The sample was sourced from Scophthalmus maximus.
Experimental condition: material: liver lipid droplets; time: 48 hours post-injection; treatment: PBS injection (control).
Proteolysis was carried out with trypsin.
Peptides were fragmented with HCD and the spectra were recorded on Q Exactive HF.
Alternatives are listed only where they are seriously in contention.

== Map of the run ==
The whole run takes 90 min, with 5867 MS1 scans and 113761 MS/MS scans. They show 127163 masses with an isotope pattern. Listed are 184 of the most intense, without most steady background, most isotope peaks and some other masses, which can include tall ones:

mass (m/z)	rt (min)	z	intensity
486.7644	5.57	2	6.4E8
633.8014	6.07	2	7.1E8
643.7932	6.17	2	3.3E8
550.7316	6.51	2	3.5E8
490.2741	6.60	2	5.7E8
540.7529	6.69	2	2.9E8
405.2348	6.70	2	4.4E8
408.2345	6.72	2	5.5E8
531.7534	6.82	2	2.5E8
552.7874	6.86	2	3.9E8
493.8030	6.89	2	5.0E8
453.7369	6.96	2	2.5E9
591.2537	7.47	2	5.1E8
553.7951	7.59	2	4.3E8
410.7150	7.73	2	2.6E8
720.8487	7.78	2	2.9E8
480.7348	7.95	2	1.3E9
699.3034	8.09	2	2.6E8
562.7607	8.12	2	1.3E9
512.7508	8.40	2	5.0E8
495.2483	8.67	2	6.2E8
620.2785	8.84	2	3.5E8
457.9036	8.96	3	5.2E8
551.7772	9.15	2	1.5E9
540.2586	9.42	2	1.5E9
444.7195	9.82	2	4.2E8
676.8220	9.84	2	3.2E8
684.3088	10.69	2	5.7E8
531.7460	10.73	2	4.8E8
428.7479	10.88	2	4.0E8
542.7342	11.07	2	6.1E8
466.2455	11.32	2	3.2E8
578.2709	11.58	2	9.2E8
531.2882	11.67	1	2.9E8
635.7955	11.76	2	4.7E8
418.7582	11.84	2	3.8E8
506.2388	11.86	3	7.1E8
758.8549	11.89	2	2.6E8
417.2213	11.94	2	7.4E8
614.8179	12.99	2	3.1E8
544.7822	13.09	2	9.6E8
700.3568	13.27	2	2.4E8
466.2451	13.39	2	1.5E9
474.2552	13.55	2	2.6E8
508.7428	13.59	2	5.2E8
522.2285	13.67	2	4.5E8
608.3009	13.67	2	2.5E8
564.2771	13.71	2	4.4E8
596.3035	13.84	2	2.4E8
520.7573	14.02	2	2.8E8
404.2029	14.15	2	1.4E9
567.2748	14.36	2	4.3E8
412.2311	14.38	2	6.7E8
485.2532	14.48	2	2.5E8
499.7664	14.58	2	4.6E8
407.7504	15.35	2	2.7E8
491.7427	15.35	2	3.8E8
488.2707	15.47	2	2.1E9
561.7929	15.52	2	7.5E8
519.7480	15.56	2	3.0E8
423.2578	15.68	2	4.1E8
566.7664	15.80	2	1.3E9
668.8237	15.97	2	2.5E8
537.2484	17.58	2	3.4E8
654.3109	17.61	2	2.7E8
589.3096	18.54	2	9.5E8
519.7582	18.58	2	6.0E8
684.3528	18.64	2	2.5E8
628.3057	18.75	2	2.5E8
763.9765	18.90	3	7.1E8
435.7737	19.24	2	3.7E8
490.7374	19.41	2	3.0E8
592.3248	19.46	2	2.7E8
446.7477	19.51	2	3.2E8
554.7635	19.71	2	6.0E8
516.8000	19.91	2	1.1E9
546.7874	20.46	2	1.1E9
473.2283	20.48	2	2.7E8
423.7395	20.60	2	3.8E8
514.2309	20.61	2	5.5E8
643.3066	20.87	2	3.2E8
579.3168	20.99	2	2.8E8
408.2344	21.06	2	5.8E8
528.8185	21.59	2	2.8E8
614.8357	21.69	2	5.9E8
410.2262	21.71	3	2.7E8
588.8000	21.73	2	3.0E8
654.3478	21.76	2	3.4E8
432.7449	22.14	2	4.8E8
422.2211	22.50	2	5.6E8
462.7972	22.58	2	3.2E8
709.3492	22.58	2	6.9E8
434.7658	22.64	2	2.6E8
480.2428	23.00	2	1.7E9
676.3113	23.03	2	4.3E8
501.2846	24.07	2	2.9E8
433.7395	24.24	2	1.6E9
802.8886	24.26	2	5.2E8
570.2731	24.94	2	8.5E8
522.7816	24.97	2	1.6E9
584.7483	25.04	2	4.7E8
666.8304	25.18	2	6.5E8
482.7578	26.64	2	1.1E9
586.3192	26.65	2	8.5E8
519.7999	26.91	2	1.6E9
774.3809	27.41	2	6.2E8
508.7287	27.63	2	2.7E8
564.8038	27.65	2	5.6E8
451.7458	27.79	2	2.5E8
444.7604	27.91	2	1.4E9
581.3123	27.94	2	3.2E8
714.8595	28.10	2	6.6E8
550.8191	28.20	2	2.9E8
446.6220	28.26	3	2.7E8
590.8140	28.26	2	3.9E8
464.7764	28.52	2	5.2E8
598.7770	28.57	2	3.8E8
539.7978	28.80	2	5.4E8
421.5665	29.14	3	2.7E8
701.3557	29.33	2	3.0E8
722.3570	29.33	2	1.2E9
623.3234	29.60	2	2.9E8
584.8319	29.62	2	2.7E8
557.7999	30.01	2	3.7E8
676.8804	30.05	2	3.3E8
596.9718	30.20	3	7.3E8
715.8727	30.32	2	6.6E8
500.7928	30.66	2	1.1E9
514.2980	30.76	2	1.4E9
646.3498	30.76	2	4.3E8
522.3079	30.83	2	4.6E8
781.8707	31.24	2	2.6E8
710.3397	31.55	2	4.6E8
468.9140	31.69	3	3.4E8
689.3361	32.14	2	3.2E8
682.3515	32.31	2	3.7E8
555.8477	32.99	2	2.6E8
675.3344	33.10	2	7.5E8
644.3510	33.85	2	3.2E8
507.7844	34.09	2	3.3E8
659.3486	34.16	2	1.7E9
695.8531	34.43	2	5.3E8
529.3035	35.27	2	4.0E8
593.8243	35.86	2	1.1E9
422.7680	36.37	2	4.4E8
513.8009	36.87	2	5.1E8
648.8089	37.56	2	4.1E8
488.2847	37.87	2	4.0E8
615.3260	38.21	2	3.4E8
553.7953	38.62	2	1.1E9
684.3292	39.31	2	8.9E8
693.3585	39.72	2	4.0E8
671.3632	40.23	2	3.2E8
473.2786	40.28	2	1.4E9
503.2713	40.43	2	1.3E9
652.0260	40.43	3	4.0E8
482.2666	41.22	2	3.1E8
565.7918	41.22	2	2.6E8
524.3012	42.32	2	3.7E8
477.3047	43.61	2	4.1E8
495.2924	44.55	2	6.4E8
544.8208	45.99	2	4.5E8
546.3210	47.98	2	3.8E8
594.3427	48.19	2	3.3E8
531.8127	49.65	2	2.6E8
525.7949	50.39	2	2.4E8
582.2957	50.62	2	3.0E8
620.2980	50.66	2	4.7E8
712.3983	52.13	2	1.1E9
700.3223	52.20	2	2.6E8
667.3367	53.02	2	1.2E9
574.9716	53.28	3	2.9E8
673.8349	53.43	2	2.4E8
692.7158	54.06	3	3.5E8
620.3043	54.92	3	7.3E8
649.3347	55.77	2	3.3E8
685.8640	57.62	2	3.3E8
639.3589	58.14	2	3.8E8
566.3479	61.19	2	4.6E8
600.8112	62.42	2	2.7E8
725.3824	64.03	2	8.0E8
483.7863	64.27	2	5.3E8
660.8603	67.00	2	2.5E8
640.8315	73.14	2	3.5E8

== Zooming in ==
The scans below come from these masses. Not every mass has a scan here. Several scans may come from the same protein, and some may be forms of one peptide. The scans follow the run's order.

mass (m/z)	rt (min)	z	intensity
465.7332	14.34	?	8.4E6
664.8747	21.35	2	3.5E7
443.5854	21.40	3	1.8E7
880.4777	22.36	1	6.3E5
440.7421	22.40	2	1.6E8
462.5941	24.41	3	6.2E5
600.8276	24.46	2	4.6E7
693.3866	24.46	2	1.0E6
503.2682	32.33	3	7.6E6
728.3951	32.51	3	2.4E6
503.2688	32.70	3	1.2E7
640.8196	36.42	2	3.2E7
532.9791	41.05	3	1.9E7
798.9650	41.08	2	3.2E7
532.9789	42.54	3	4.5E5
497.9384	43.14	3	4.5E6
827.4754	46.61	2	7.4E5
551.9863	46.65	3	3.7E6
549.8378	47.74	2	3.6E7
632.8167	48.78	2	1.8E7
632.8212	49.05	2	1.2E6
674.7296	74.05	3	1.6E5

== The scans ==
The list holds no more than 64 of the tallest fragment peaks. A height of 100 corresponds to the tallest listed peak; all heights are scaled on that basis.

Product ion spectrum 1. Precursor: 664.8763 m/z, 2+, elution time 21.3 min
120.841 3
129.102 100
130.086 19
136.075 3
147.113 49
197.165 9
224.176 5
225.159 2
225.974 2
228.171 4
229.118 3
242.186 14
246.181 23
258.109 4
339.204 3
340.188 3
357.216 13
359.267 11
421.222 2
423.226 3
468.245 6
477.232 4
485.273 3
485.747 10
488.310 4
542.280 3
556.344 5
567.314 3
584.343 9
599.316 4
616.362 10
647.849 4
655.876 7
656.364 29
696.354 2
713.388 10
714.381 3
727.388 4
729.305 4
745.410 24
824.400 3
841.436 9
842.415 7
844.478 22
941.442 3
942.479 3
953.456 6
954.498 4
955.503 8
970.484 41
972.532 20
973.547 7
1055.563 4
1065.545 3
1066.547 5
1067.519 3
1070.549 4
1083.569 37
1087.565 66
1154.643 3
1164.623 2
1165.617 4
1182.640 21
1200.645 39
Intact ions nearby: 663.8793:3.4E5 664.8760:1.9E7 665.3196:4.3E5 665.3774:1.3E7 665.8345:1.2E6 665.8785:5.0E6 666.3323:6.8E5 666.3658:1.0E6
Ions assigned: 129.102 y1-H2O; 130.086 y1-NH3; 147.113 y1; 224.176 b2-H2O; 225.159 b2-NH3; 228.171 y2-H2O; 229.118 internal LD; 242.186 b2; 246.181 y2; 258.109 internal EQ; 339.204 b3-H2O; 340.188 b3-NH3; 357.216 b3; 359.267 y3; 421.222 b7²⁺; 468.245 b4-NH3; 477.232 b8-NH3²⁺; 485.273 b4; 485.747 b8²⁺; 488.310 y4; 542.280 b9²⁺; 556.344 a5; 567.314 b5-NH3; 584.343 b5; 616.362 y5; 655.876 parent-H2O²⁺; 656.364 parent-NH3²⁺; 696.354 b6-NH3; 713.388 b6; 727.388 y6-H2O; 745.410 y6; 841.436 b7; 844.478 y7; 953.456 b8-NH3; 955.503 y8-NH3; 970.484 b8; 972.532 y8; 1065.545 b9-H2O; 1066.547 b9-NH3; 1070.549 y9-NH3; 1083.569 b9; 1087.565 y9; 1154.643 a10; 1164.623 b10-H2O; 1165.617 b10-NH3; 1182.640 b10; 1200.645 y10
Proposed peptides:
1) KLDQVEQELVK (99%)
From: ATP synthase peripheral stalk subunit OSCP, mitochondrial (atp5po, A0A2U9C7U9)

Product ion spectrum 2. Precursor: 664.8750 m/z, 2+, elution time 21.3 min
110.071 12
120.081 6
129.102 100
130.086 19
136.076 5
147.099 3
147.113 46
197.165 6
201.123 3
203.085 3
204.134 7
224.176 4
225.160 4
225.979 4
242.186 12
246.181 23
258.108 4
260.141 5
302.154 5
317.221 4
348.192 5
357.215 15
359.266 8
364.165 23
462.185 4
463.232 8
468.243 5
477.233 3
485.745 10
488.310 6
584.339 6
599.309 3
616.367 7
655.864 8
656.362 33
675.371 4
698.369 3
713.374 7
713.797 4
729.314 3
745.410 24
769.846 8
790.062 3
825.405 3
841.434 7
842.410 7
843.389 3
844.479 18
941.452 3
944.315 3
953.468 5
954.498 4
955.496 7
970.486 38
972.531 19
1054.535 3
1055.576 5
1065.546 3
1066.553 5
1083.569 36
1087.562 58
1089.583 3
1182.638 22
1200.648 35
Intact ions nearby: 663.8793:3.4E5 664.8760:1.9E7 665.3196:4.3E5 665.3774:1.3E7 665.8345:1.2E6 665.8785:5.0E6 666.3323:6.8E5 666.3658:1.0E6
The same precursor as scan 1 and at about the same time. Recurring here: that scan's y3, y4, y5, y6, y7, y8, y9 and y10.
Ions assigned: 129.102 y1-H2O; 130.086 y1-NH3; 147.113 y1; 224.176 b2-H2O; 225.160 b2-NH3; 242.186 b2; 246.181 y2; 258.108 internal EQ; 348.192 b6-H2O²⁺; 357.215 b3; 359.266 y3; 468.243 b4-NH3; 477.233 b8-NH3²⁺; 485.745 b8²⁺; 488.310 y4; 584.339 b5; 616.367 y5; 655.864 parent-H2O²⁺; 656.362 parent-NH3²⁺; 745.410 y6; 841.434 b7; 844.479 y7; 953.468 b8-NH3; 970.486 b8; 972.531 y8; 1055.576 a9; 1065.546 b9-H2O; 1066.553 b9-NH3; 1083.569 b9; 1087.562 y9; 1182.638 b10; 1200.648 y10
Proposed peptides:
1) KLDQVEQELVK (99%)
From: ATP synthase peripheral stalk subunit OSCP, mitochondrial (atp5po, A0A2U9C7U9)

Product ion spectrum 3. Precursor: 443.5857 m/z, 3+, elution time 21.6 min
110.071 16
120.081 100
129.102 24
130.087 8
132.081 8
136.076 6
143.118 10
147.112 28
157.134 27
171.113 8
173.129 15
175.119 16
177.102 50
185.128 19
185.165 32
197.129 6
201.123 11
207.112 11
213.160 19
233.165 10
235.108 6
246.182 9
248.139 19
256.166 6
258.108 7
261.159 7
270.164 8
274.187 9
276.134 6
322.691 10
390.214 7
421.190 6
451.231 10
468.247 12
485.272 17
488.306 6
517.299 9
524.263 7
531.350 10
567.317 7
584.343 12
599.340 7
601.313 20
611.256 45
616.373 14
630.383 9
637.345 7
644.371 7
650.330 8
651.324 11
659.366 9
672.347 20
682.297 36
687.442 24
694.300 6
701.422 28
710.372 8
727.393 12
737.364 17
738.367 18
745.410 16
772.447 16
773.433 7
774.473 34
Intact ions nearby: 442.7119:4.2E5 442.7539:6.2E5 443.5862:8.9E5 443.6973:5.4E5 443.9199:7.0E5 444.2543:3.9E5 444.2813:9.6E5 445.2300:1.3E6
Same neutral mass as scan 2, in a different charge state and at about the same time. The peaks in common include that scan's b5, y1, y2, y4, y5 and y6.
Ions assigned: 129.102 y1-H2O; 130.087 y1-NH3; 147.112 y1; 246.182 y2; 468.247 b4-NH3; 485.272 b4; 488.306 y4; 567.317 b5-NH3; 584.343 b5; 599.340 y5-NH3; 616.373 y5; 727.393 y6-H2O; 745.410 y6
Proposed peptides:
1) KLDQVEQELVK (99%)
From: ATP synthase peripheral stalk subunit OSCP, mitochondrial (atp5po, A0A2U9C7U9)

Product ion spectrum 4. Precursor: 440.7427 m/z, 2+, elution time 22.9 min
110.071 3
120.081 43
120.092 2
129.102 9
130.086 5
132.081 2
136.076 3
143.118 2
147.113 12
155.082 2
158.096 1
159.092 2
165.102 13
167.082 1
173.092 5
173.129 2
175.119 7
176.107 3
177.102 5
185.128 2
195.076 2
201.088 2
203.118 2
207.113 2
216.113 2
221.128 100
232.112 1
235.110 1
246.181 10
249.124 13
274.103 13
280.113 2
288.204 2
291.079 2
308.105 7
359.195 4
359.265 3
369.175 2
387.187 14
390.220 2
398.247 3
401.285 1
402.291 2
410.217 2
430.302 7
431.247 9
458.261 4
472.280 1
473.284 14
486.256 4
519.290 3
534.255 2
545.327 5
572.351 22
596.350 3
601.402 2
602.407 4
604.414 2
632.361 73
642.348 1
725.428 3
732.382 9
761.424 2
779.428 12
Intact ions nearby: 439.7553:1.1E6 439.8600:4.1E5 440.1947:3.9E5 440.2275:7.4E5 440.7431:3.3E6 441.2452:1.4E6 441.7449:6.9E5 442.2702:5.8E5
Ions assigned: 120.081 imm F; 129.102 y1-H2O; 130.086 y1-NH3; 147.113 y1; 185.128 internal AL; 221.128 a2; 246.181 y2; 249.124 b2; 274.103 internal SDA; 359.265 y3; 387.187 internal SDAL; 390.220 y7²⁺; 430.302 y4; 545.327 y5; 632.361 y6; 761.424 y7-H2O; 779.428 y7
Proposed peptides:
1) TFSDALVK (99%)
From: ATP synthase peripheral stalk subunit OSCP, mitochondrial (atp5po, A0A2U9C7U9)

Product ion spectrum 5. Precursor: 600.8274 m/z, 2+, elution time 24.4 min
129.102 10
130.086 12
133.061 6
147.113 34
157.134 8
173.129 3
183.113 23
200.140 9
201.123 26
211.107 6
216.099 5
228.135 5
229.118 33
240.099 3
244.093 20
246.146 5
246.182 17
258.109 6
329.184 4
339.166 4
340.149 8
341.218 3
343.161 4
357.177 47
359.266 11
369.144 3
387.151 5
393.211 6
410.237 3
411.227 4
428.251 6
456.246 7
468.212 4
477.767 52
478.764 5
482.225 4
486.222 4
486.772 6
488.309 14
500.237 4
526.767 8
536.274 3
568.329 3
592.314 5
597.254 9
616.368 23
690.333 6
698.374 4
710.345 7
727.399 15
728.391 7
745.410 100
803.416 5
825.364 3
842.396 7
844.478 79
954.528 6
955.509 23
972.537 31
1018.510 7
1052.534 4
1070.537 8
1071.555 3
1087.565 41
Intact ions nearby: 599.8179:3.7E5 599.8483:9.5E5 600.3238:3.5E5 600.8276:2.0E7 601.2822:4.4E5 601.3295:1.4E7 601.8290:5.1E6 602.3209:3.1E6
Compared with scan 3, the neutral mass is about 128.10 Da lighter. The peaks in common include that scan's y1, y2, y4, y5 and y6. Shifted by that mass: that scan's b4 to 357.177 (b3 here), b5 to 456.246 (b4 here).
Ions assigned: 129.102 y1-H2O; 130.086 y1-NH3; 147.113 y1; 200.140 internal QV-CO; 201.123 a2; 211.107 b2-H2O; 216.099 internal DQ-CO; 228.135 internal QV; 229.118 b2; 240.099 internal EQ-H2O; 244.093 internal DQ; 246.182 y2; 258.109 internal EQ; 329.184 a3; 339.166 b3-H2O; 340.149 b3-NH3; 343.161 internal DQV; 357.177 b3; 359.266 y3; 369.144 internal EQE-H2O; 387.151 internal EQE; 428.251 a4; 456.246 b4; 477.767 y8-H2O²⁺; 486.222 internal VEQE; 486.772 y8²⁺; 488.309 y4; 500.237 internal EQEL; 592.314 parent-NH3²⁺; 616.368 y5; 727.399 y6-H2O; 745.410 y6; 825.364 b7-NH3; 842.396 b7; 844.478 y7; 954.528 y8-H2O; 955.509 y8-NH3; 972.537 y8; 1070.537 y9-NH3; 1087.565 y9
Proposed peptides:
1) LDQVEQELVK (99%)
From: ATP synthase peripheral stalk subunit OSCP, mitochondrial (atp5po, A0A2U9C7U9)

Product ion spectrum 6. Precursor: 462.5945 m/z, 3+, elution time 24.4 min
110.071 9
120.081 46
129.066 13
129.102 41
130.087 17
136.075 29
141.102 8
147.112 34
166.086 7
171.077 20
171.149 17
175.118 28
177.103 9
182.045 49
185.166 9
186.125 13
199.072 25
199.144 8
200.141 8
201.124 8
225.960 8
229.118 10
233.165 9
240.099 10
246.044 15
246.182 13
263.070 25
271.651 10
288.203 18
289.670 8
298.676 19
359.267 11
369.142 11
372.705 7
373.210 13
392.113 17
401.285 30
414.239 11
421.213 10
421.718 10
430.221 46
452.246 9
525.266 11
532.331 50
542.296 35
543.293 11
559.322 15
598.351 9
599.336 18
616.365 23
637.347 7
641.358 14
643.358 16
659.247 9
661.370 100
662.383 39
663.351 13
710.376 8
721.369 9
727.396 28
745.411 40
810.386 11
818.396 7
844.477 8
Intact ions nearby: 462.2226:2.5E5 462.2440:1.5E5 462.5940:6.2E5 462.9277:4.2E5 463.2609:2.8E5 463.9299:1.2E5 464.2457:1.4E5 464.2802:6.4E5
Compared with scan 1, this peptide measures about 57.02 Da heavier. Recurring here: that scan's y1, y2, y3, y5, y6 and y7. Moved by the same mass: scan 1's b3 to 414.239, b4 to 542.296, b5 to 641.358.
Ions assigned: 129.102 y1-H2O; 130.087 y1-NH3; 141.102 b2-H2O²⁺; 147.112 y1; 186.125 b1; 246.182 y2; 271.651 b4²⁺; 359.267 y3; 373.210 y6²⁺; 414.239 b3; 525.266 b4-NH3; 542.296 b4; 598.351 y5-H2O; 599.336 y5-NH3; 616.365 y5; 641.358 b5; 727.396 y6-H2O; 745.411 y6; 844.477 y7
Proposed peptides:
1) [Carbamidomethyl]-KLDQVEQELVK (85%)
2) K[Carbamidomethyl]LDQVEQELVK (5%)
The peaks do not settle the modification site.
From: ATP synthase peripheral stalk subunit OSCP, mitochondrial (atp5po, A0A2U9C7U9)

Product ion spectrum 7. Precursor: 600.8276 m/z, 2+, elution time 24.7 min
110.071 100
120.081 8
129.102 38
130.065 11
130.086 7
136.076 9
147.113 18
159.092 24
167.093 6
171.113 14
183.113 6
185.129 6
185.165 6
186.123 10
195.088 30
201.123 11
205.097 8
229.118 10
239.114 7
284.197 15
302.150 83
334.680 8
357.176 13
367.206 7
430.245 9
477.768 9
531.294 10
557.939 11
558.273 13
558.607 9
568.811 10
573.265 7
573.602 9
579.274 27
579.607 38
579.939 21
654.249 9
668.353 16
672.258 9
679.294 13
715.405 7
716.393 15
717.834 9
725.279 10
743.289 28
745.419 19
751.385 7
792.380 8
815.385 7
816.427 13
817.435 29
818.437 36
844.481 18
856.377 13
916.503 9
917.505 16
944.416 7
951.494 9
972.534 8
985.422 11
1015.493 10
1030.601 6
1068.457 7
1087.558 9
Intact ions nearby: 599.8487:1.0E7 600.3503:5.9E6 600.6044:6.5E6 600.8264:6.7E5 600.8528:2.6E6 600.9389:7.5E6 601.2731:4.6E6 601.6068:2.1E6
Same precursor as scan 5 and at about the same time. Shared peaks include scan 5's b2, b3, y1, y7, y8 and y9.
Ions assigned: 129.102 y1-H2O; 130.086 y1-NH3; 147.113 y1; 201.123 a2; 229.118 b2; 357.176 b3; 477.768 y8-H2O²⁺; 844.481 y7; 972.534 y8; 1087.558 y9
Proposed peptides:
1) LDQVEQELVK (90%)
From: ATP synthase peripheral stalk subunit OSCP, mitochondrial (atp5po, A0A2U9C7U9)

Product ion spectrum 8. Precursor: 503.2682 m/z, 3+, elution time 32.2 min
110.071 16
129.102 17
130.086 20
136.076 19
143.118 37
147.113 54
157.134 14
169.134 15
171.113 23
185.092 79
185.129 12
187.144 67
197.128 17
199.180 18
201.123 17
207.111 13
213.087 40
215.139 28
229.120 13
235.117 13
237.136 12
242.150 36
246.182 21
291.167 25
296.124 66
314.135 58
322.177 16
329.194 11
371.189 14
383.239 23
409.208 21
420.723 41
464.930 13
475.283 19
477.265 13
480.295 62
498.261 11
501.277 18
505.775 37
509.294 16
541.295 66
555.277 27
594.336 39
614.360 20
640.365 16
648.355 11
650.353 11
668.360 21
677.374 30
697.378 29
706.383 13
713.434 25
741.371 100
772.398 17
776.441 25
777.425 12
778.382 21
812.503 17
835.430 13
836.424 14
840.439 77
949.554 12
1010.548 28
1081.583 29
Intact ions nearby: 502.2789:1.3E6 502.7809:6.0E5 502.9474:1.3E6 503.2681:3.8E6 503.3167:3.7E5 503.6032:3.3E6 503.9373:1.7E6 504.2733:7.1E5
Ions assigned: 110.071 imm H; 129.102 y1-H2O; 130.086 y1-NH3; 143.118 internal GI-CO; 147.113 y1; 157.134 internal IA-CO; 171.113 internal GI; 185.092 a2; 185.129 internal IA; 187.144 internal TI-CO; 197.128 internal TI-H2O; 213.087 b2; 215.139 internal TI; 235.117 internal PH; 237.136 internal HV; 242.150 internal IAG; 246.182 y2; 296.124 b3-H2O; 314.135 b3; 371.189 y6²⁺; 383.239 y3; 409.208 b4-H2O; 420.723 y7²⁺; 464.930 y13³⁺; 477.265 y8²⁺; 480.295 y4; 498.261 b5; 505.775 y9²⁺; 509.294 y10-CH4SO²⁺; 541.295 y10²⁺; 555.277 b6; 594.336 y5; 640.365 a7; 648.355 y12²⁺; 650.353 b7-H2O; 668.360 b7; 677.374 y6-CH4SO; 741.371 y6; 776.441 y7-CH4SO; 840.439 y7; 1010.548 y9; 1081.583 y10
Proposed peptides:
1) DPTIAGIVM[Oxidation]NPHVK (98%)
From: ATP synthase peripheral stalk subunit OSCP, mitochondrial (atp5po, A0A2U9C7U9)
Apparently also in the isolation window: LDETVHVVIATPGR (3+, m/z 502.95): 229.120 b2; 329.194 y3; 501.277 y5; 614.360 y6; 713.434 y7; 812.503 y8; 949.554 y9

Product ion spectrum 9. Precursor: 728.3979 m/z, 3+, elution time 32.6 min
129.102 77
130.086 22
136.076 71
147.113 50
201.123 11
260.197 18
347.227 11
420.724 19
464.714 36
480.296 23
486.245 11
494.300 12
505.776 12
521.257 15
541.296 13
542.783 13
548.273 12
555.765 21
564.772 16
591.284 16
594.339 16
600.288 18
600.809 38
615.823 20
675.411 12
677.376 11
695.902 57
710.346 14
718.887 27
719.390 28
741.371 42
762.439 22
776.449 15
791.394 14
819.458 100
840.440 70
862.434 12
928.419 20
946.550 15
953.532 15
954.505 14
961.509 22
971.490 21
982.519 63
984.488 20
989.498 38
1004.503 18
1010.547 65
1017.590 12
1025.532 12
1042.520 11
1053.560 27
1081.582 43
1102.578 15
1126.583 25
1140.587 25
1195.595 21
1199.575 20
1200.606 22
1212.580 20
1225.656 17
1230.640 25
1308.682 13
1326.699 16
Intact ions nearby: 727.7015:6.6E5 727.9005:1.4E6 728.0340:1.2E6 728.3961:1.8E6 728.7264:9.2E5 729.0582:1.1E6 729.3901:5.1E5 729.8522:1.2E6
Against scan 8, this peptide measures about 675.39 Da heavier. Recurring here: scan 8's y5, y6, y7, y7²⁺, y9, y9²⁺, y10 and y10²⁺. Moved by the same mass: scan 8's b6 to 1230.640 (b12 here).
Ions assigned: 129.102 y1-H2O; 130.086 y1-NH3; 147.113 y1; 420.724 y7²⁺; 480.296 y4; 486.245 b9-H2O²⁺; 505.776 y9²⁺; 541.296 y10²⁺; 542.783 b10-H2O²⁺; 548.273 b5; 594.339 y5; 615.823 b12²⁺; 677.376 y6-CH4SO; 741.371 y6; 791.394 b7; 840.440 y7; 946.550 y9-CH4SO; 953.532 y8; 971.490 b9-H2O; 989.498 b9; 1010.547 y9; 1017.590 y10-CH4SO; 1081.582 y10; 1102.578 b10; 1230.640 b12; 1326.699 b13-NH3
Proposed peptides:
1) VSTM[Oxidation]IKDPTIAGIVM[Oxidation]NPHVK (90%)
From: ATP synthase peripheral stalk subunit OSCP, mitochondrial (atp5po, A0A2U9C7U9)
Apparently also in the isolation window: KTVTAM[Oxidation]DVVYALK (2+, m/z 727.90): 260.197 y2; 494.300 y4; 862.434 b8; 961.509 b9; 1025.532 y9; 1126.583 y10; 1195.595 b11; 1225.656 y11; 1308.682 b12

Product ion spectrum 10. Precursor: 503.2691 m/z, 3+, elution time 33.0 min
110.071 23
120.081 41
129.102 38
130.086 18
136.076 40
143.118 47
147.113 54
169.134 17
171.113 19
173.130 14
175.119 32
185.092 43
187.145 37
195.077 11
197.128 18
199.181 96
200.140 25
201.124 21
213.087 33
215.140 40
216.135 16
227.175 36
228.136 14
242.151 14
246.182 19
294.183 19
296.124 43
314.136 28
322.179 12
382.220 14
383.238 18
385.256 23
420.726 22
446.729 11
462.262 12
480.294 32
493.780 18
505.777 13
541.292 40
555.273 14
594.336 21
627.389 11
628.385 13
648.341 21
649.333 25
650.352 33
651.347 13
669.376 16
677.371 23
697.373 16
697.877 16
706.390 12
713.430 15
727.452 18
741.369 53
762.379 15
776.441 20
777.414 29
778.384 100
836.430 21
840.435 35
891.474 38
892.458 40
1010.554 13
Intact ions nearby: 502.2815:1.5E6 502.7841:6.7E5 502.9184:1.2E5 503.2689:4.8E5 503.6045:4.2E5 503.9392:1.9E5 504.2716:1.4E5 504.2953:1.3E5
The same precursor as scan 8. Shared peaks include that scan's y4, y5, y6, y7, y7²⁺, y9, y9²⁺ and y10²⁺.
Ions assigned: 110.071 imm H; 129.102 y1-H2O; 130.086 y1-NH3; 147.113 y1; 185.092 a2; 195.077 b2-H2O; 213.087 b2; 242.151 internal IAG; 246.182 y2; 296.124 b3-H2O; 314.136 b3; 383.238 y3; 420.726 y7²⁺; 480.294 y4; 505.777 y9²⁺; 541.292 y10²⁺; 555.273 b6; 594.336 y5; 650.352 b7-H2O; 677.371 y6-CH4SO; 741.369 y6; 776.441 y7-CH4SO; 840.435 y7; 1010.554 y9
Proposed peptides:
1) DPTIAGIVM[Oxidation]NPHVK (99%)
From: ATP synthase peripheral stalk subunit OSCP, mitochondrial (atp5po, A0A2U9C7U9)

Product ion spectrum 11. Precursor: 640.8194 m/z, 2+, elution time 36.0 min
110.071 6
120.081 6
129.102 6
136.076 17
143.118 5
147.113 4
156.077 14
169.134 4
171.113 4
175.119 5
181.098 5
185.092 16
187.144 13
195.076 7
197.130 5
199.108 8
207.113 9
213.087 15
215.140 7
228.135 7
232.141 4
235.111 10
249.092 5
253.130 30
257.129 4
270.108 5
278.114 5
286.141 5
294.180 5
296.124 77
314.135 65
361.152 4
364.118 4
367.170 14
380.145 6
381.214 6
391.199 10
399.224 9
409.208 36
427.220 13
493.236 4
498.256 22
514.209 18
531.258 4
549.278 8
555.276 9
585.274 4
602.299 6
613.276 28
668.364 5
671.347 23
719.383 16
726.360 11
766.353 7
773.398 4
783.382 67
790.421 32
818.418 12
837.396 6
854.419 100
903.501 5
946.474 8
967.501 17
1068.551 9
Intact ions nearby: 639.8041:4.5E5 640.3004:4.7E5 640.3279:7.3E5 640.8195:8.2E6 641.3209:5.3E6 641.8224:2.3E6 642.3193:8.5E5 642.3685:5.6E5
Against scan 8, the neutral mass is about 227.16 Da lighter. Shared peaks include scan 8's b2, b3, b5, b6 and b7. Moved by the same mass: that scan's y3 to 156.077 (y1 here), y4 to 253.130 (y2 here), y5 to 367.170 (y3 here), y6 to 514.209 (y4 here), y7 to 613.276 (y5 here).
Ions assigned: 110.071 imm H; 143.118 internal GI-CO; 156.077 y1; 171.113 internal GI; 181.098 internal PT-H2O; 185.092 a2; 187.144 internal TI-CO; 195.076 b2-H2O; 197.130 internal TI-H2O; 199.108 internal PT; 213.087 b2; 215.140 internal TI; 253.130 y2; 286.141 a3; 296.124 b3-H2O; 314.135 b3; 361.152 internal VM[Oxidation]N; 367.170 y3; 399.224 a4; 409.208 b4-H2O; 427.220 b4; 498.256 b5; 514.209 y4; 549.278 y5-CH4SO; 555.276 b6; 613.276 y5; 668.364 b7; 719.383 y7-CH4SO; 726.360 y6; 766.353 y7-NH3; 783.382 y7; 790.421 y8-CH4SO; 837.396 y8-NH3; 854.419 y8; 903.501 y9-CH4SO; 967.501 y9; 1068.551 y10
Proposed peptides:
1) DPTIAGIVM[Oxidation]NPH (99%)
From: ATP synthase peripheral stalk subunit OSCP, mitochondrial (atp5po, A0A2U9C7U9)

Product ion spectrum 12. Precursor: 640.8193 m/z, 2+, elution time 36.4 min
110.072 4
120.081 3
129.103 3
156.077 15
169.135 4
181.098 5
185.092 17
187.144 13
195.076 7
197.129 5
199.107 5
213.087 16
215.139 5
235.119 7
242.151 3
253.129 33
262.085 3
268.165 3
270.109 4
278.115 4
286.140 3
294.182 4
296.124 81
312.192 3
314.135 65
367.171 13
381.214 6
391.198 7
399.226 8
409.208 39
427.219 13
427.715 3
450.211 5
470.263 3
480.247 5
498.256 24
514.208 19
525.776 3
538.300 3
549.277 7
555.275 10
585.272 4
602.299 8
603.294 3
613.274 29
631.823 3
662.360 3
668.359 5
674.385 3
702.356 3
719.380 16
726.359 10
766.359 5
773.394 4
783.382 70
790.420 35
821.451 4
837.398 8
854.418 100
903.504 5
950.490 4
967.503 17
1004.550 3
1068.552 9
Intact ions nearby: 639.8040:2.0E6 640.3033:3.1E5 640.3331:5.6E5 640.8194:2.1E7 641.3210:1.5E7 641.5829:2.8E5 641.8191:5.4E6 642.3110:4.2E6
Same precursor as scan 11 and at about the same time. Recurring here: that scan's y3, y4, y5, y6, y7, y8, y9 and y10.
Ions assigned: 110.072 imm H; 156.077 y1; 181.098 internal PT-H2O; 185.092 a2; 187.144 internal TI-CO; 195.076 b2-H2O; 197.129 internal TI-H2O; 199.107 internal PT; 213.087 b2; 215.139 internal TI; 235.119 y2-H2O; 242.151 internal IAG; 253.129 y2; 262.085 internal M[Oxidation]N; 286.140 a3; 294.182 internal PTI-H2O; 296.124 b3-H2O; 312.192 internal PTI; 314.135 b3; 367.171 y3; 399.226 a4; 409.208 b4-H2O; 427.219 b4; 427.715 y8²⁺; 450.211 y4-CH4SO; 470.263 a5; 480.247 b5-H2O; 498.256 b5; 514.208 y4; 525.776 y10-H2O²⁺; 549.277 y5-CH4SO; 555.275 b6; 613.274 y5; 662.360 y6-CH4SO; 668.359 b7; 719.380 y7-CH4SO; 726.359 y6; 766.359 y7-NH3; 783.382 y7; 790.420 y8-CH4SO; 837.398 y8-NH3; 854.418 y8; 903.504 y9-CH4SO; 967.503 y9; 1004.550 y10-CH4SO; 1068.552 y10
Proposed peptides:
1) DPTIAGIVM[Oxidation]NPH (99%)
From: ATP synthase peripheral stalk subunit OSCP, mitochondrial (atp5po, A0A2U9C7U9)

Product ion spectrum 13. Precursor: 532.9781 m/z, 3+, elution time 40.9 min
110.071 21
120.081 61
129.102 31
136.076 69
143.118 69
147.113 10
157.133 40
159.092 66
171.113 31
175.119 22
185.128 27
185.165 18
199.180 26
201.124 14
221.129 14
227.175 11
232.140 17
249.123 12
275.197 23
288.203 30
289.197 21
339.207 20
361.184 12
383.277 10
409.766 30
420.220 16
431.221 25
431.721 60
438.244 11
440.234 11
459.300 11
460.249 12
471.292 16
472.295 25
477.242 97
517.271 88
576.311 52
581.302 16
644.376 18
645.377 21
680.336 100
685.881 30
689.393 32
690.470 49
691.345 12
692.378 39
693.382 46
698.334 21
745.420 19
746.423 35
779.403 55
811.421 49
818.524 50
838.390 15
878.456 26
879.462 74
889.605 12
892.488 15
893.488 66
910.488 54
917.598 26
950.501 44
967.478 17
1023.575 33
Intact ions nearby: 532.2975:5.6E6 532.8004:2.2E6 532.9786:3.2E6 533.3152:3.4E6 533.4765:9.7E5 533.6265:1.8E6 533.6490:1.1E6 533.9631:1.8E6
Ions assigned: 136.076 imm Y; 175.119 y1; 199.180 a2; 227.175 b2; 232.140 y2; 289.197 b5²⁺; 361.184 y3; 383.277 b3; 409.766 b7²⁺; 459.300 b8²⁺; 460.249 y4; 517.271 y5; 680.336 y6; 685.881 y12²⁺; 690.470 b6; 779.403 y7; 818.524 b7; 917.598 b8
Proposed peptides:
1) LIRPPIQVYGVEGR (99%)
From: ATP synthase peripheral stalk subunit OSCP, mitochondrial (atp5po, A0A2U9C7U9)
Apparently also in the isolation window: KPDIDEIVLVGGSTR (3+, m/z 533.63): 420.220 y4; 477.242 y5; 576.311 y6; 689.393 y7; 698.334 b6; 811.421 b7; 910.488 b8; 1023.575 b9

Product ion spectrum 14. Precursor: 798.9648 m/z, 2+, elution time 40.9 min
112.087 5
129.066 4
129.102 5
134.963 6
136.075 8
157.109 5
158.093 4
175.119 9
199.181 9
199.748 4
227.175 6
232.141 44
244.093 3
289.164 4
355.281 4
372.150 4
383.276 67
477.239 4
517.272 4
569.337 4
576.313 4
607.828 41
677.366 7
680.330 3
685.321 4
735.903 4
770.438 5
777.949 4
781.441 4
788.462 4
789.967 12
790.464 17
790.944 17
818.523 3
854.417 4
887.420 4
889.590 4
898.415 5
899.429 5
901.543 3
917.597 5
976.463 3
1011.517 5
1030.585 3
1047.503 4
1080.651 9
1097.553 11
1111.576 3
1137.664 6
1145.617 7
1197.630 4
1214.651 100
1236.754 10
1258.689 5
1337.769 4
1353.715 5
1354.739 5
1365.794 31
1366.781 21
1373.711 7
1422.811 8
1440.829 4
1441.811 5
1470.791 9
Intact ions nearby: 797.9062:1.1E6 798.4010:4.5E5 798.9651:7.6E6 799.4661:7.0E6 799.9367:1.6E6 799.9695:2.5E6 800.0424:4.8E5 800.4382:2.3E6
The same neutral mass as scan 13, in a different charge state and at about the same time. Shared peaks include scan 13's b2, b3, b7, b8, y1, y2, y5 and y6.
Ions assigned: 112.087 imm R-NH3; 136.075 imm Y; 157.109 y1-H2O; 158.093 y1-NH3; 175.119 y1; 199.181 a2; 227.175 b2; 232.141 y2; 355.281 a3; 383.276 b3; 517.272 y5; 569.337 b10²⁺; 607.828 y11²⁺; 677.366 y12-NH3²⁺; 680.330 y6; 789.967 parent-H2O²⁺; 790.464 parent-H2O²⁺ M+1; 818.523 b7; 917.597 b8; 1080.651 b9; 1137.664 b10; 1197.630 y11-NH3; 1214.651 y11; 1236.754 b11; 1353.715 y12-NH3; 1365.794 b12; 1422.811 b13
Proposed peptides:
1) LIRPPIQVYGVEGR (99%)
From: ATP synthase peripheral stalk subunit OSCP, mitochondrial (atp5po, A0A2U9C7U9)
Apparently also in the isolation window: KPDIDEIVLVGGSTR (2+, m/z 799.94): 477.239 y5; 576.313 y6; 788.462 y8; 901.543 y9; 1030.585 y10; 1145.617 y11

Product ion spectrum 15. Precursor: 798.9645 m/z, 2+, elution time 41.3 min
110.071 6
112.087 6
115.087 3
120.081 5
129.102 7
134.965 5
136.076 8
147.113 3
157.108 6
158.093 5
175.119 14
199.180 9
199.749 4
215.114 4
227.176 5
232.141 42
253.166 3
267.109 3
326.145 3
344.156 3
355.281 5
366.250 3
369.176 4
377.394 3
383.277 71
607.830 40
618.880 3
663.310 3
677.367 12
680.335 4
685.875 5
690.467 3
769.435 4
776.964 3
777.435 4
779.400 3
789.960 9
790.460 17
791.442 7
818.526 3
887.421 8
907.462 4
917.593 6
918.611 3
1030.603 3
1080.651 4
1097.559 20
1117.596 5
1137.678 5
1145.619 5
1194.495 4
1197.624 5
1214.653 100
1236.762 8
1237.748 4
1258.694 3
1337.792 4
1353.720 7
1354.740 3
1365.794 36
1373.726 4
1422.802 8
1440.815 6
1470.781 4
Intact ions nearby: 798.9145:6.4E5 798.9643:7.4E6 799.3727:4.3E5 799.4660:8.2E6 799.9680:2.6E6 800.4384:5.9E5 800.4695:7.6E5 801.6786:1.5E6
Same precursor as scan 14 and at about the same time. Recurring here: scan 14's b10, b12, b13, y1, y2, y6, y11 and y11²⁺.
Ions assigned: 112.087 imm R-NH3; 136.076 imm Y; 157.108 y1-H2O; 158.093 y1-NH3; 175.119 y1; 199.180 a2; 215.114 y2-NH3; 227.176 b2; 232.141 y2; 344.156 y3-NH3; 355.281 a3; 366.250 b3-NH3; 383.277 b3; 607.830 y11²⁺; 618.880 b11²⁺; 663.310 y6-NH3; 677.367 y12-NH3²⁺; 680.335 y6; 685.875 y12²⁺; 690.467 b6; 779.400 y7; 789.960 parent-H2O²⁺; 790.460 parent-NH3²⁺; 818.526 b7; 907.462 y8; 917.593 b8; 1080.651 b9; 1117.596 y10; 1137.678 b10; 1197.624 y11-NH3; 1214.653 y11; 1337.792 a12; 1353.720 y12-NH3; 1365.794 b12; 1422.802 b13
Proposed peptides:
1) LIRPPIQVYGVEGR (99%)
From: ATP synthase peripheral stalk subunit OSCP, mitochondrial (atp5po, A0A2U9C7U9)
Apparently also in the isolation window: KPDIDEIVLVGGSTR (2+, m/z 799.94): 1145.619 y11; 1258.694 y12; 1373.726 y13; 1470.781 y14

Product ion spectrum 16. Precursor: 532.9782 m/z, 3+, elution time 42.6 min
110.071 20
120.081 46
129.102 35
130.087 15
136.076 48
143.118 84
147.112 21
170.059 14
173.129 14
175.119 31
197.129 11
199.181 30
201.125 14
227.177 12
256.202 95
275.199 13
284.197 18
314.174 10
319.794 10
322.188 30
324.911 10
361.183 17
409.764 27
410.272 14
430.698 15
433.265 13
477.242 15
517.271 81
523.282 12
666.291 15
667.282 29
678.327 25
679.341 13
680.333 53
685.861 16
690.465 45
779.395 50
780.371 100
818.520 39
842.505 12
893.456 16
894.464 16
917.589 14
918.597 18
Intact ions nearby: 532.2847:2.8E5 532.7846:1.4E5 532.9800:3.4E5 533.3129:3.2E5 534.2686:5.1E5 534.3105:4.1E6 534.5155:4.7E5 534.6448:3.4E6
Same precursor as scan 13, but 2 min later. Shared peaks include scan 13's b7, b7²⁺, b8, y1, y3, y5, y6 and y7.
Ions assigned: 136.076 imm Y; 175.119 y1; 199.181 a2; 227.177 b2; 361.183 y3; 409.764 b7²⁺; 517.271 y5; 680.333 y6; 690.465 b6; 779.395 y7; 818.520 b7; 917.589 b8
Proposed peptides:
1) LIRPPIQVYGVEGR (99%)
From: ATP synthase peripheral stalk subunit OSCP, mitochondrial (atp5po, A0A2U9C7U9)

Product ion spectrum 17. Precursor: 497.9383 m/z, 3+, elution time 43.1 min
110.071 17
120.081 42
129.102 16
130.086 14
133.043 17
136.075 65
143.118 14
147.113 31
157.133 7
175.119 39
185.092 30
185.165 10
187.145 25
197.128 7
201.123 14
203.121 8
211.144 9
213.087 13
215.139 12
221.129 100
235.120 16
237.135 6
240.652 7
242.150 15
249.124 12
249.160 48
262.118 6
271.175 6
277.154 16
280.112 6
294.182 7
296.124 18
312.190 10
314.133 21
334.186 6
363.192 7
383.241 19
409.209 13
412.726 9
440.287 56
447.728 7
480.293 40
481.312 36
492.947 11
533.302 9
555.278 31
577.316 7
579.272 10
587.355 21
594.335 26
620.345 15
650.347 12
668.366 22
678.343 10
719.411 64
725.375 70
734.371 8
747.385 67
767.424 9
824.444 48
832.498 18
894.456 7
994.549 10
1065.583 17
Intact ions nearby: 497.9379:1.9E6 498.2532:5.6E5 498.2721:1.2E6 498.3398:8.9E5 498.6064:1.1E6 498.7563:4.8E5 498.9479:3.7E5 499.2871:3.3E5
Compared with scan 8, the neutral mass is about 15.99 Da lighter. Recurring here: scan 8's b2, b3, b6, b7, y1, y3, y4 and y5. Moved by the same mass, divided by the ion's charge: scan 8's y6 to 725.375, y6²⁺ to 363.192, y7 to 824.444, y7²⁺ to 412.726, y9 to 994.549.
Ions assigned: 110.071 imm H; 129.102 y1-H2O; 130.086 y1-NH3; 147.113 y1; 185.092 a2; 213.087 b2; 240.652 y4²⁺; 242.150 internal IAG; 294.182 internal PTI-H2O; 296.124 b3-H2O; 312.190 internal PTI; 314.133 b3; 334.186 internal PHV; 363.192 y6²⁺; 383.241 y3; 409.209 b4-H2O; 412.726 y7²⁺; 480.293 y4; 533.302 y10²⁺; 555.278 b6; 577.316 y5-NH3; 594.335 y5; 650.347 b7-H2O; 668.366 b7; 725.375 y6; 767.424 b8; 824.444 y7; 994.549 y9; 1065.583 y10
Proposed peptides:
1) DPTIAGIVMNPHVK (99%)
From: ATP synthase peripheral stalk subunit OSCP, mitochondrial (atp5po, A0A2U9C7U9)
Apparently also in the isolation window: TFC[Carbamidomethyl]FPPVK (2+, m/z 498.25): 249.124 b2; 440.287 y4; 587.355 y5; 747.385 y6; 894.456 y7

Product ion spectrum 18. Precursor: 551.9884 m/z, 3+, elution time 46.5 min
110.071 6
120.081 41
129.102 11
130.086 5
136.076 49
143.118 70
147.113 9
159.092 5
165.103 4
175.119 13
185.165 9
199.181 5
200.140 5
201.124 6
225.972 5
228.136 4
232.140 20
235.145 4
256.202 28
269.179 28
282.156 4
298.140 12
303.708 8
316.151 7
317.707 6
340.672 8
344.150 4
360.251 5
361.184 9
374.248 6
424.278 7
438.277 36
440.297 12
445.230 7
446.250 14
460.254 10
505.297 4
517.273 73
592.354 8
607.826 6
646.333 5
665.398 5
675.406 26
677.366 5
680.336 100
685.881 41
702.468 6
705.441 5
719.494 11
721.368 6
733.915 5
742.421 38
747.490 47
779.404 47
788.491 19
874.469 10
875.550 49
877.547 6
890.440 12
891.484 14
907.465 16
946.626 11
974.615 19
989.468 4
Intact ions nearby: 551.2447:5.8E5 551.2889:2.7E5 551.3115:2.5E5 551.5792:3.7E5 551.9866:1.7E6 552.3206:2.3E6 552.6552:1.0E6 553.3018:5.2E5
Compared with scan 14, this peptide measures about 57.03 Da heavier. The peaks in common include that scan's y1, y2, y5, y6 and y11²⁺. Moved by the same mass: that scan's b3 to 440.297, b7 to 875.550, b8 to 974.615.
Ions assigned: 136.076 imm Y; 143.118 a1; 175.119 y1; 200.140 internal QV-CO; 228.136 internal QV; 232.140 y2; 256.202 a2; 269.179 b4²⁺; 317.707 b5²⁺; 340.672 y6²⁺; 361.184 y3; 374.248 b6²⁺; 438.277 b7²⁺; 440.297 b3; 445.230 y8-H2O²⁺; 460.254 y4; 517.273 y5; 607.826 y11²⁺; 677.366 y12-NH3²⁺; 680.336 y6; 685.881 y12²⁺; 719.494 a6; 733.915 y13-NH3²⁺; 742.421 y13²⁺; 747.490 b6; 779.404 y7; 875.550 b7; 890.440 y8-NH3; 907.465 y8; 946.626 a8; 974.615 b8
Proposed peptides:
1) [Carbamidomethyl]-LIRPPIQVYGVEGR (85%)
2) something unlisted (15%)
From: ATP synthase peripheral stalk subunit OSCP, mitochondrial (atp5po, A0A2U9C7U9)

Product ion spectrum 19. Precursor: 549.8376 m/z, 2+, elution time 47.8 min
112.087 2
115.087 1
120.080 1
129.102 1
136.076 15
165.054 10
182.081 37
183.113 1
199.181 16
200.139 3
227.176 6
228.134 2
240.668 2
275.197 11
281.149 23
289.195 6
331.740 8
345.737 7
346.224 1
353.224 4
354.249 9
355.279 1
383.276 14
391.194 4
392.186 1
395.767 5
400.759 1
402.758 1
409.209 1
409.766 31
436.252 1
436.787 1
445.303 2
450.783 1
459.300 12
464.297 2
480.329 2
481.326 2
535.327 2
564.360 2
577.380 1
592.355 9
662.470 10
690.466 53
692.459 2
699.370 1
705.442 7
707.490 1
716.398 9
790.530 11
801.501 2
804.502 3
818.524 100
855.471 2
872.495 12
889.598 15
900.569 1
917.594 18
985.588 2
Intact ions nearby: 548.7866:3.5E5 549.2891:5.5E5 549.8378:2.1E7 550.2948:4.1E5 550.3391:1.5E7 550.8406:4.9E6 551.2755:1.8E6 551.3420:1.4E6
Against scan 13, this peptide measures about 498.25 Da lighter. Shared peaks include scan 13's b2, b3, b5²⁺, b6, b7, b7²⁺, b8 and b8²⁺. Shifted by that mass: that scan's y6 to 182.081 (y1 here), y7 to 281.149 (y2 here).
Ions assigned: 112.087 imm R-NH3; 136.076 imm Y; 182.081 y1; 199.181 a2; 200.139 internal QV-CO; 227.176 b2; 228.134 internal QV; 240.668 b4²⁺; 281.149 y2; 289.195 b5²⁺; 345.737 b6²⁺; 355.279 a3; 383.276 b3; 392.186 y3-NH3; 400.759 b7-H2O²⁺; 409.209 y3; 409.766 b7²⁺; 436.252 internal PPIQ; 450.783 b8-NH3²⁺; 459.300 b8²⁺; 464.297 internal IRPP; 480.329 b4; 535.327 internal PPIQV; 577.380 b5; 662.470 a6; 690.466 b6; 699.370 y6-NH3; 716.398 y6; 790.530 a7; 801.501 b7-NH3; 818.524 b7; 855.471 y7-NH3; 872.495 y7; 889.598 a8; 900.569 b8-NH3; 917.594 b8; 985.588 y8
Proposed peptides:
1) LIRPPIQVY (99%)
From: ATP synthase peripheral stalk subunit OSCP, mitochondrial (atp5po, A0A2U9C7U9)

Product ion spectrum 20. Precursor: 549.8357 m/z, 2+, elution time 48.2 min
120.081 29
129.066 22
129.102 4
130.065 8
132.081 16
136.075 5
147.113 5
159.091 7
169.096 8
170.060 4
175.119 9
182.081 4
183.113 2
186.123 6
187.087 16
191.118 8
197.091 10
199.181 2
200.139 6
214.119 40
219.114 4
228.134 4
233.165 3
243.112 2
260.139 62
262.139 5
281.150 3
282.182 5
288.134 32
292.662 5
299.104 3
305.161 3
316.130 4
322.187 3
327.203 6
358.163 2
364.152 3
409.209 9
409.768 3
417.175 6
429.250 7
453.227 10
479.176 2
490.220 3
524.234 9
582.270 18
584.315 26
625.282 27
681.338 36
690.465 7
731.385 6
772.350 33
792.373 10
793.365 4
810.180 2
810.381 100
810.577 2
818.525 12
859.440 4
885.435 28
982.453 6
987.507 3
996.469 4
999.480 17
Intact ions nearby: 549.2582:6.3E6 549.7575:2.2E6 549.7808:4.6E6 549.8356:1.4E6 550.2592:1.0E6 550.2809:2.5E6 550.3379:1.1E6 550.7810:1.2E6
Same neutral mass and time as scan 19, whose b6, b7, b7²⁺, y2 and y3 are here too. So it is probably the same peptide, though this scan can't settle it alone.
Ions assigned: no assignments
Proposed peptides: unidentified

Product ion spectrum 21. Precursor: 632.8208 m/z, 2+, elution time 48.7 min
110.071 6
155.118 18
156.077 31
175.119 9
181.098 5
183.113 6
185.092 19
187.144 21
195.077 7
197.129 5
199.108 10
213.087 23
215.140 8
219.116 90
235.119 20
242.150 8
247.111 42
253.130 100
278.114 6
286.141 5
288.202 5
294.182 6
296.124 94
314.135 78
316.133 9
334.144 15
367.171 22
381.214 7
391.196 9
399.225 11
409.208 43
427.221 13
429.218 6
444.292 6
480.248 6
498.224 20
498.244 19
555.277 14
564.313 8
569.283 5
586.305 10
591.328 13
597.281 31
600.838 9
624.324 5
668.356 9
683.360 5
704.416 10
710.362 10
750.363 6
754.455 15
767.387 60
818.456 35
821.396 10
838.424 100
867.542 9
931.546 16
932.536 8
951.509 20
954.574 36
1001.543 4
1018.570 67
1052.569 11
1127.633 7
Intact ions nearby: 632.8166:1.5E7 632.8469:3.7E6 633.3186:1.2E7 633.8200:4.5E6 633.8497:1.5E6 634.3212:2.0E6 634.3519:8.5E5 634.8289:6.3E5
Against scan 12, the neutral mass is about 16.00 Da lighter. The peaks in common include that scan's b2, b3, b4, b6, b7, y1, y2 and y3. Moved by the same mass: scan 12's y5 to 597.281, y6 to 710.362, y7 to 767.387, y8 to 838.424, y9 to 951.509.
Ions assigned: 110.071 imm H; 156.077 y1; 181.098 internal PT-H2O; 185.092 a2; 187.144 internal TI-CO; 195.077 b2-H2O; 197.129 internal TI-H2O; 199.108 internal PT; 213.087 b2; 215.140 internal TI; 235.119 y2-H2O; 242.150 internal IAG; 253.130 y2; 286.141 a3; 296.124 b3-H2O; 314.135 b3; 367.171 y3; 399.225 a4; 409.208 b4-H2O; 427.221 b4; 480.248 b5-H2O; 555.277 b6; 597.281 y5; 668.356 b7; 710.362 y6; 750.363 y7-NH3; 767.387 y7; 821.396 y8-NH3; 838.424 y8; 951.509 y9
Proposed peptides:
1) DPTIAGIVMNPH (99%)
From: ATP synthase peripheral stalk subunit OSCP, mitochondrial (atp5po, A0A2U9C7U9)

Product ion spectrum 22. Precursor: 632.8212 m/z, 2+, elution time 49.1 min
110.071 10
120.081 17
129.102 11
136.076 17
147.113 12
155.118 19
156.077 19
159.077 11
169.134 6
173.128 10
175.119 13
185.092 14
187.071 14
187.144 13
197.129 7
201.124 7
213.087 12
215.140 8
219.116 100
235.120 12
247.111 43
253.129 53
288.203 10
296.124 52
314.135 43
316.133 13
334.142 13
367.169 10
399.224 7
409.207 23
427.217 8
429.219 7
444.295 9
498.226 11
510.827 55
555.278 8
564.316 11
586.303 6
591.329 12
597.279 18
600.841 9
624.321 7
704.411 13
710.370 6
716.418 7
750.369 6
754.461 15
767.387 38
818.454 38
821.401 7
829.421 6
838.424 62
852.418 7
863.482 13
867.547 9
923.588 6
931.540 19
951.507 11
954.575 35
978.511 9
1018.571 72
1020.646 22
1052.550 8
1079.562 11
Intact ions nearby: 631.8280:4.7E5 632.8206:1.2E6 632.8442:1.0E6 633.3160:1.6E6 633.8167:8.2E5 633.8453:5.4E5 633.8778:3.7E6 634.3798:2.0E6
The same precursor as scan 21 and at about the same time. Recurring here: that scan's y1, y2, y3, y5, y6, y7, y8 and y9.
Ions assigned: 110.071 imm H; 156.077 y1; 185.092 a2; 213.087 b2; 235.120 y2-H2O; 253.129 y2; 296.124 b3-H2O; 314.135 b3; 367.169 y3; 399.224 a4; 409.207 b4-H2O; 427.217 b4; 555.278 b6; 597.279 y5; 710.370 y6; 767.387 y7; 821.401 y8-NH3; 838.424 y8; 951.507 y9; 1052.550 y10
Proposed peptides:
1) DPTIAGIVMNPH (99%)
From: ATP synthase peripheral stalk subunit OSCP, mitochondrial (atp5po, A0A2U9C7U9)

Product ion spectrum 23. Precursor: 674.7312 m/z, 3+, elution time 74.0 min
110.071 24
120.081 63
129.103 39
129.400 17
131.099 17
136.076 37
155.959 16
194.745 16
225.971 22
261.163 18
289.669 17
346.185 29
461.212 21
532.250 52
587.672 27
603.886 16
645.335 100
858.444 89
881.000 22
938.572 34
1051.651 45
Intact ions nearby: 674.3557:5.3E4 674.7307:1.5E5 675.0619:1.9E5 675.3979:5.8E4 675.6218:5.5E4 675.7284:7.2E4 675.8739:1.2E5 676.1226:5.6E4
Ions assigned: 346.185 y3; 461.212 y4; 532.250 y5; 645.335 y6; 858.444 y8; 938.572 b9; 1051.651 b10
Proposed peptides:
1) AKLSPITINLINVLADNGR (90%)
From: ATP synthase peripheral stalk subunit OSCP, mitochondrial (atp5po, A0A2U9C7U9)

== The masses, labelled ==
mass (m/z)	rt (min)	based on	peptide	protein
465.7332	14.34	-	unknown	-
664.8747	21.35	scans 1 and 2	KLDQVEQELVK	atp5po
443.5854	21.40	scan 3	KLDQVEQELVK	atp5po
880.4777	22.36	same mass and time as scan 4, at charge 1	TFSDALVK	atp5po
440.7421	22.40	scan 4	TFSDALVK	atp5po
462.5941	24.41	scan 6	[Carbamidomethyl]-KLDQVEQELVK (site uncertain)	atp5po
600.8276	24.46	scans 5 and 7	LDQVEQELVK	atp5po
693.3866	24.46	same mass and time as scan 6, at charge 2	[Carbamidomethyl]-KLDQVEQELVK (site uncertain)	atp5po
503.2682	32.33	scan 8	DPTIAGIVM[Oxidation]NPHVK	atp5po
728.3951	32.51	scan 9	VSTM[Oxidation]IKDPTIAGIVM[Oxidation]NPHVK	atp5po
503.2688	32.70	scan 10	DPTIAGIVM[Oxidation]NPHVK	atp5po
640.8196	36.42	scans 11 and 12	DPTIAGIVM[Oxidation]NPH	atp5po
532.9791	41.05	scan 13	LIRPPIQVYGVEGR	atp5po
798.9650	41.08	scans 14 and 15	LIRPPIQVYGVEGR	atp5po
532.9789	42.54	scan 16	LIRPPIQVYGVEGR	atp5po
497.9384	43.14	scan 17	DPTIAGIVMNPHVK	atp5po
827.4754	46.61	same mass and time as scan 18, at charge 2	[Carbamidomethyl]-LIRPPIQVYGVEGR	atp5po
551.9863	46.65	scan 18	[Carbamidomethyl]-LIRPPIQVYGVEGR	atp5po
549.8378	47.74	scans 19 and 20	LIRPPIQVY	atp5po
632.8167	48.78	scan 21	DPTIAGIVMNPH	atp5po
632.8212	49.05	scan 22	DPTIAGIVMNPH	atp5po
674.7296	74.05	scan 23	AKLSPITINLINVLADNGR	atp5po

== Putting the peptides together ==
- Scans 1, 2, 3, 4, 5, 6, 7, 8, 9, 10, 11, 12, 13, 14, 15, 16, 17, 18, 19, 21, 22 and 23: 9 peptides of ATP synthase peripheral stalk subunit OSCP, mitochondrial (atp5po, A0A2U9C7U9). These scans cover residues 57-70, 84-114 and 121-147 of its 242 residues.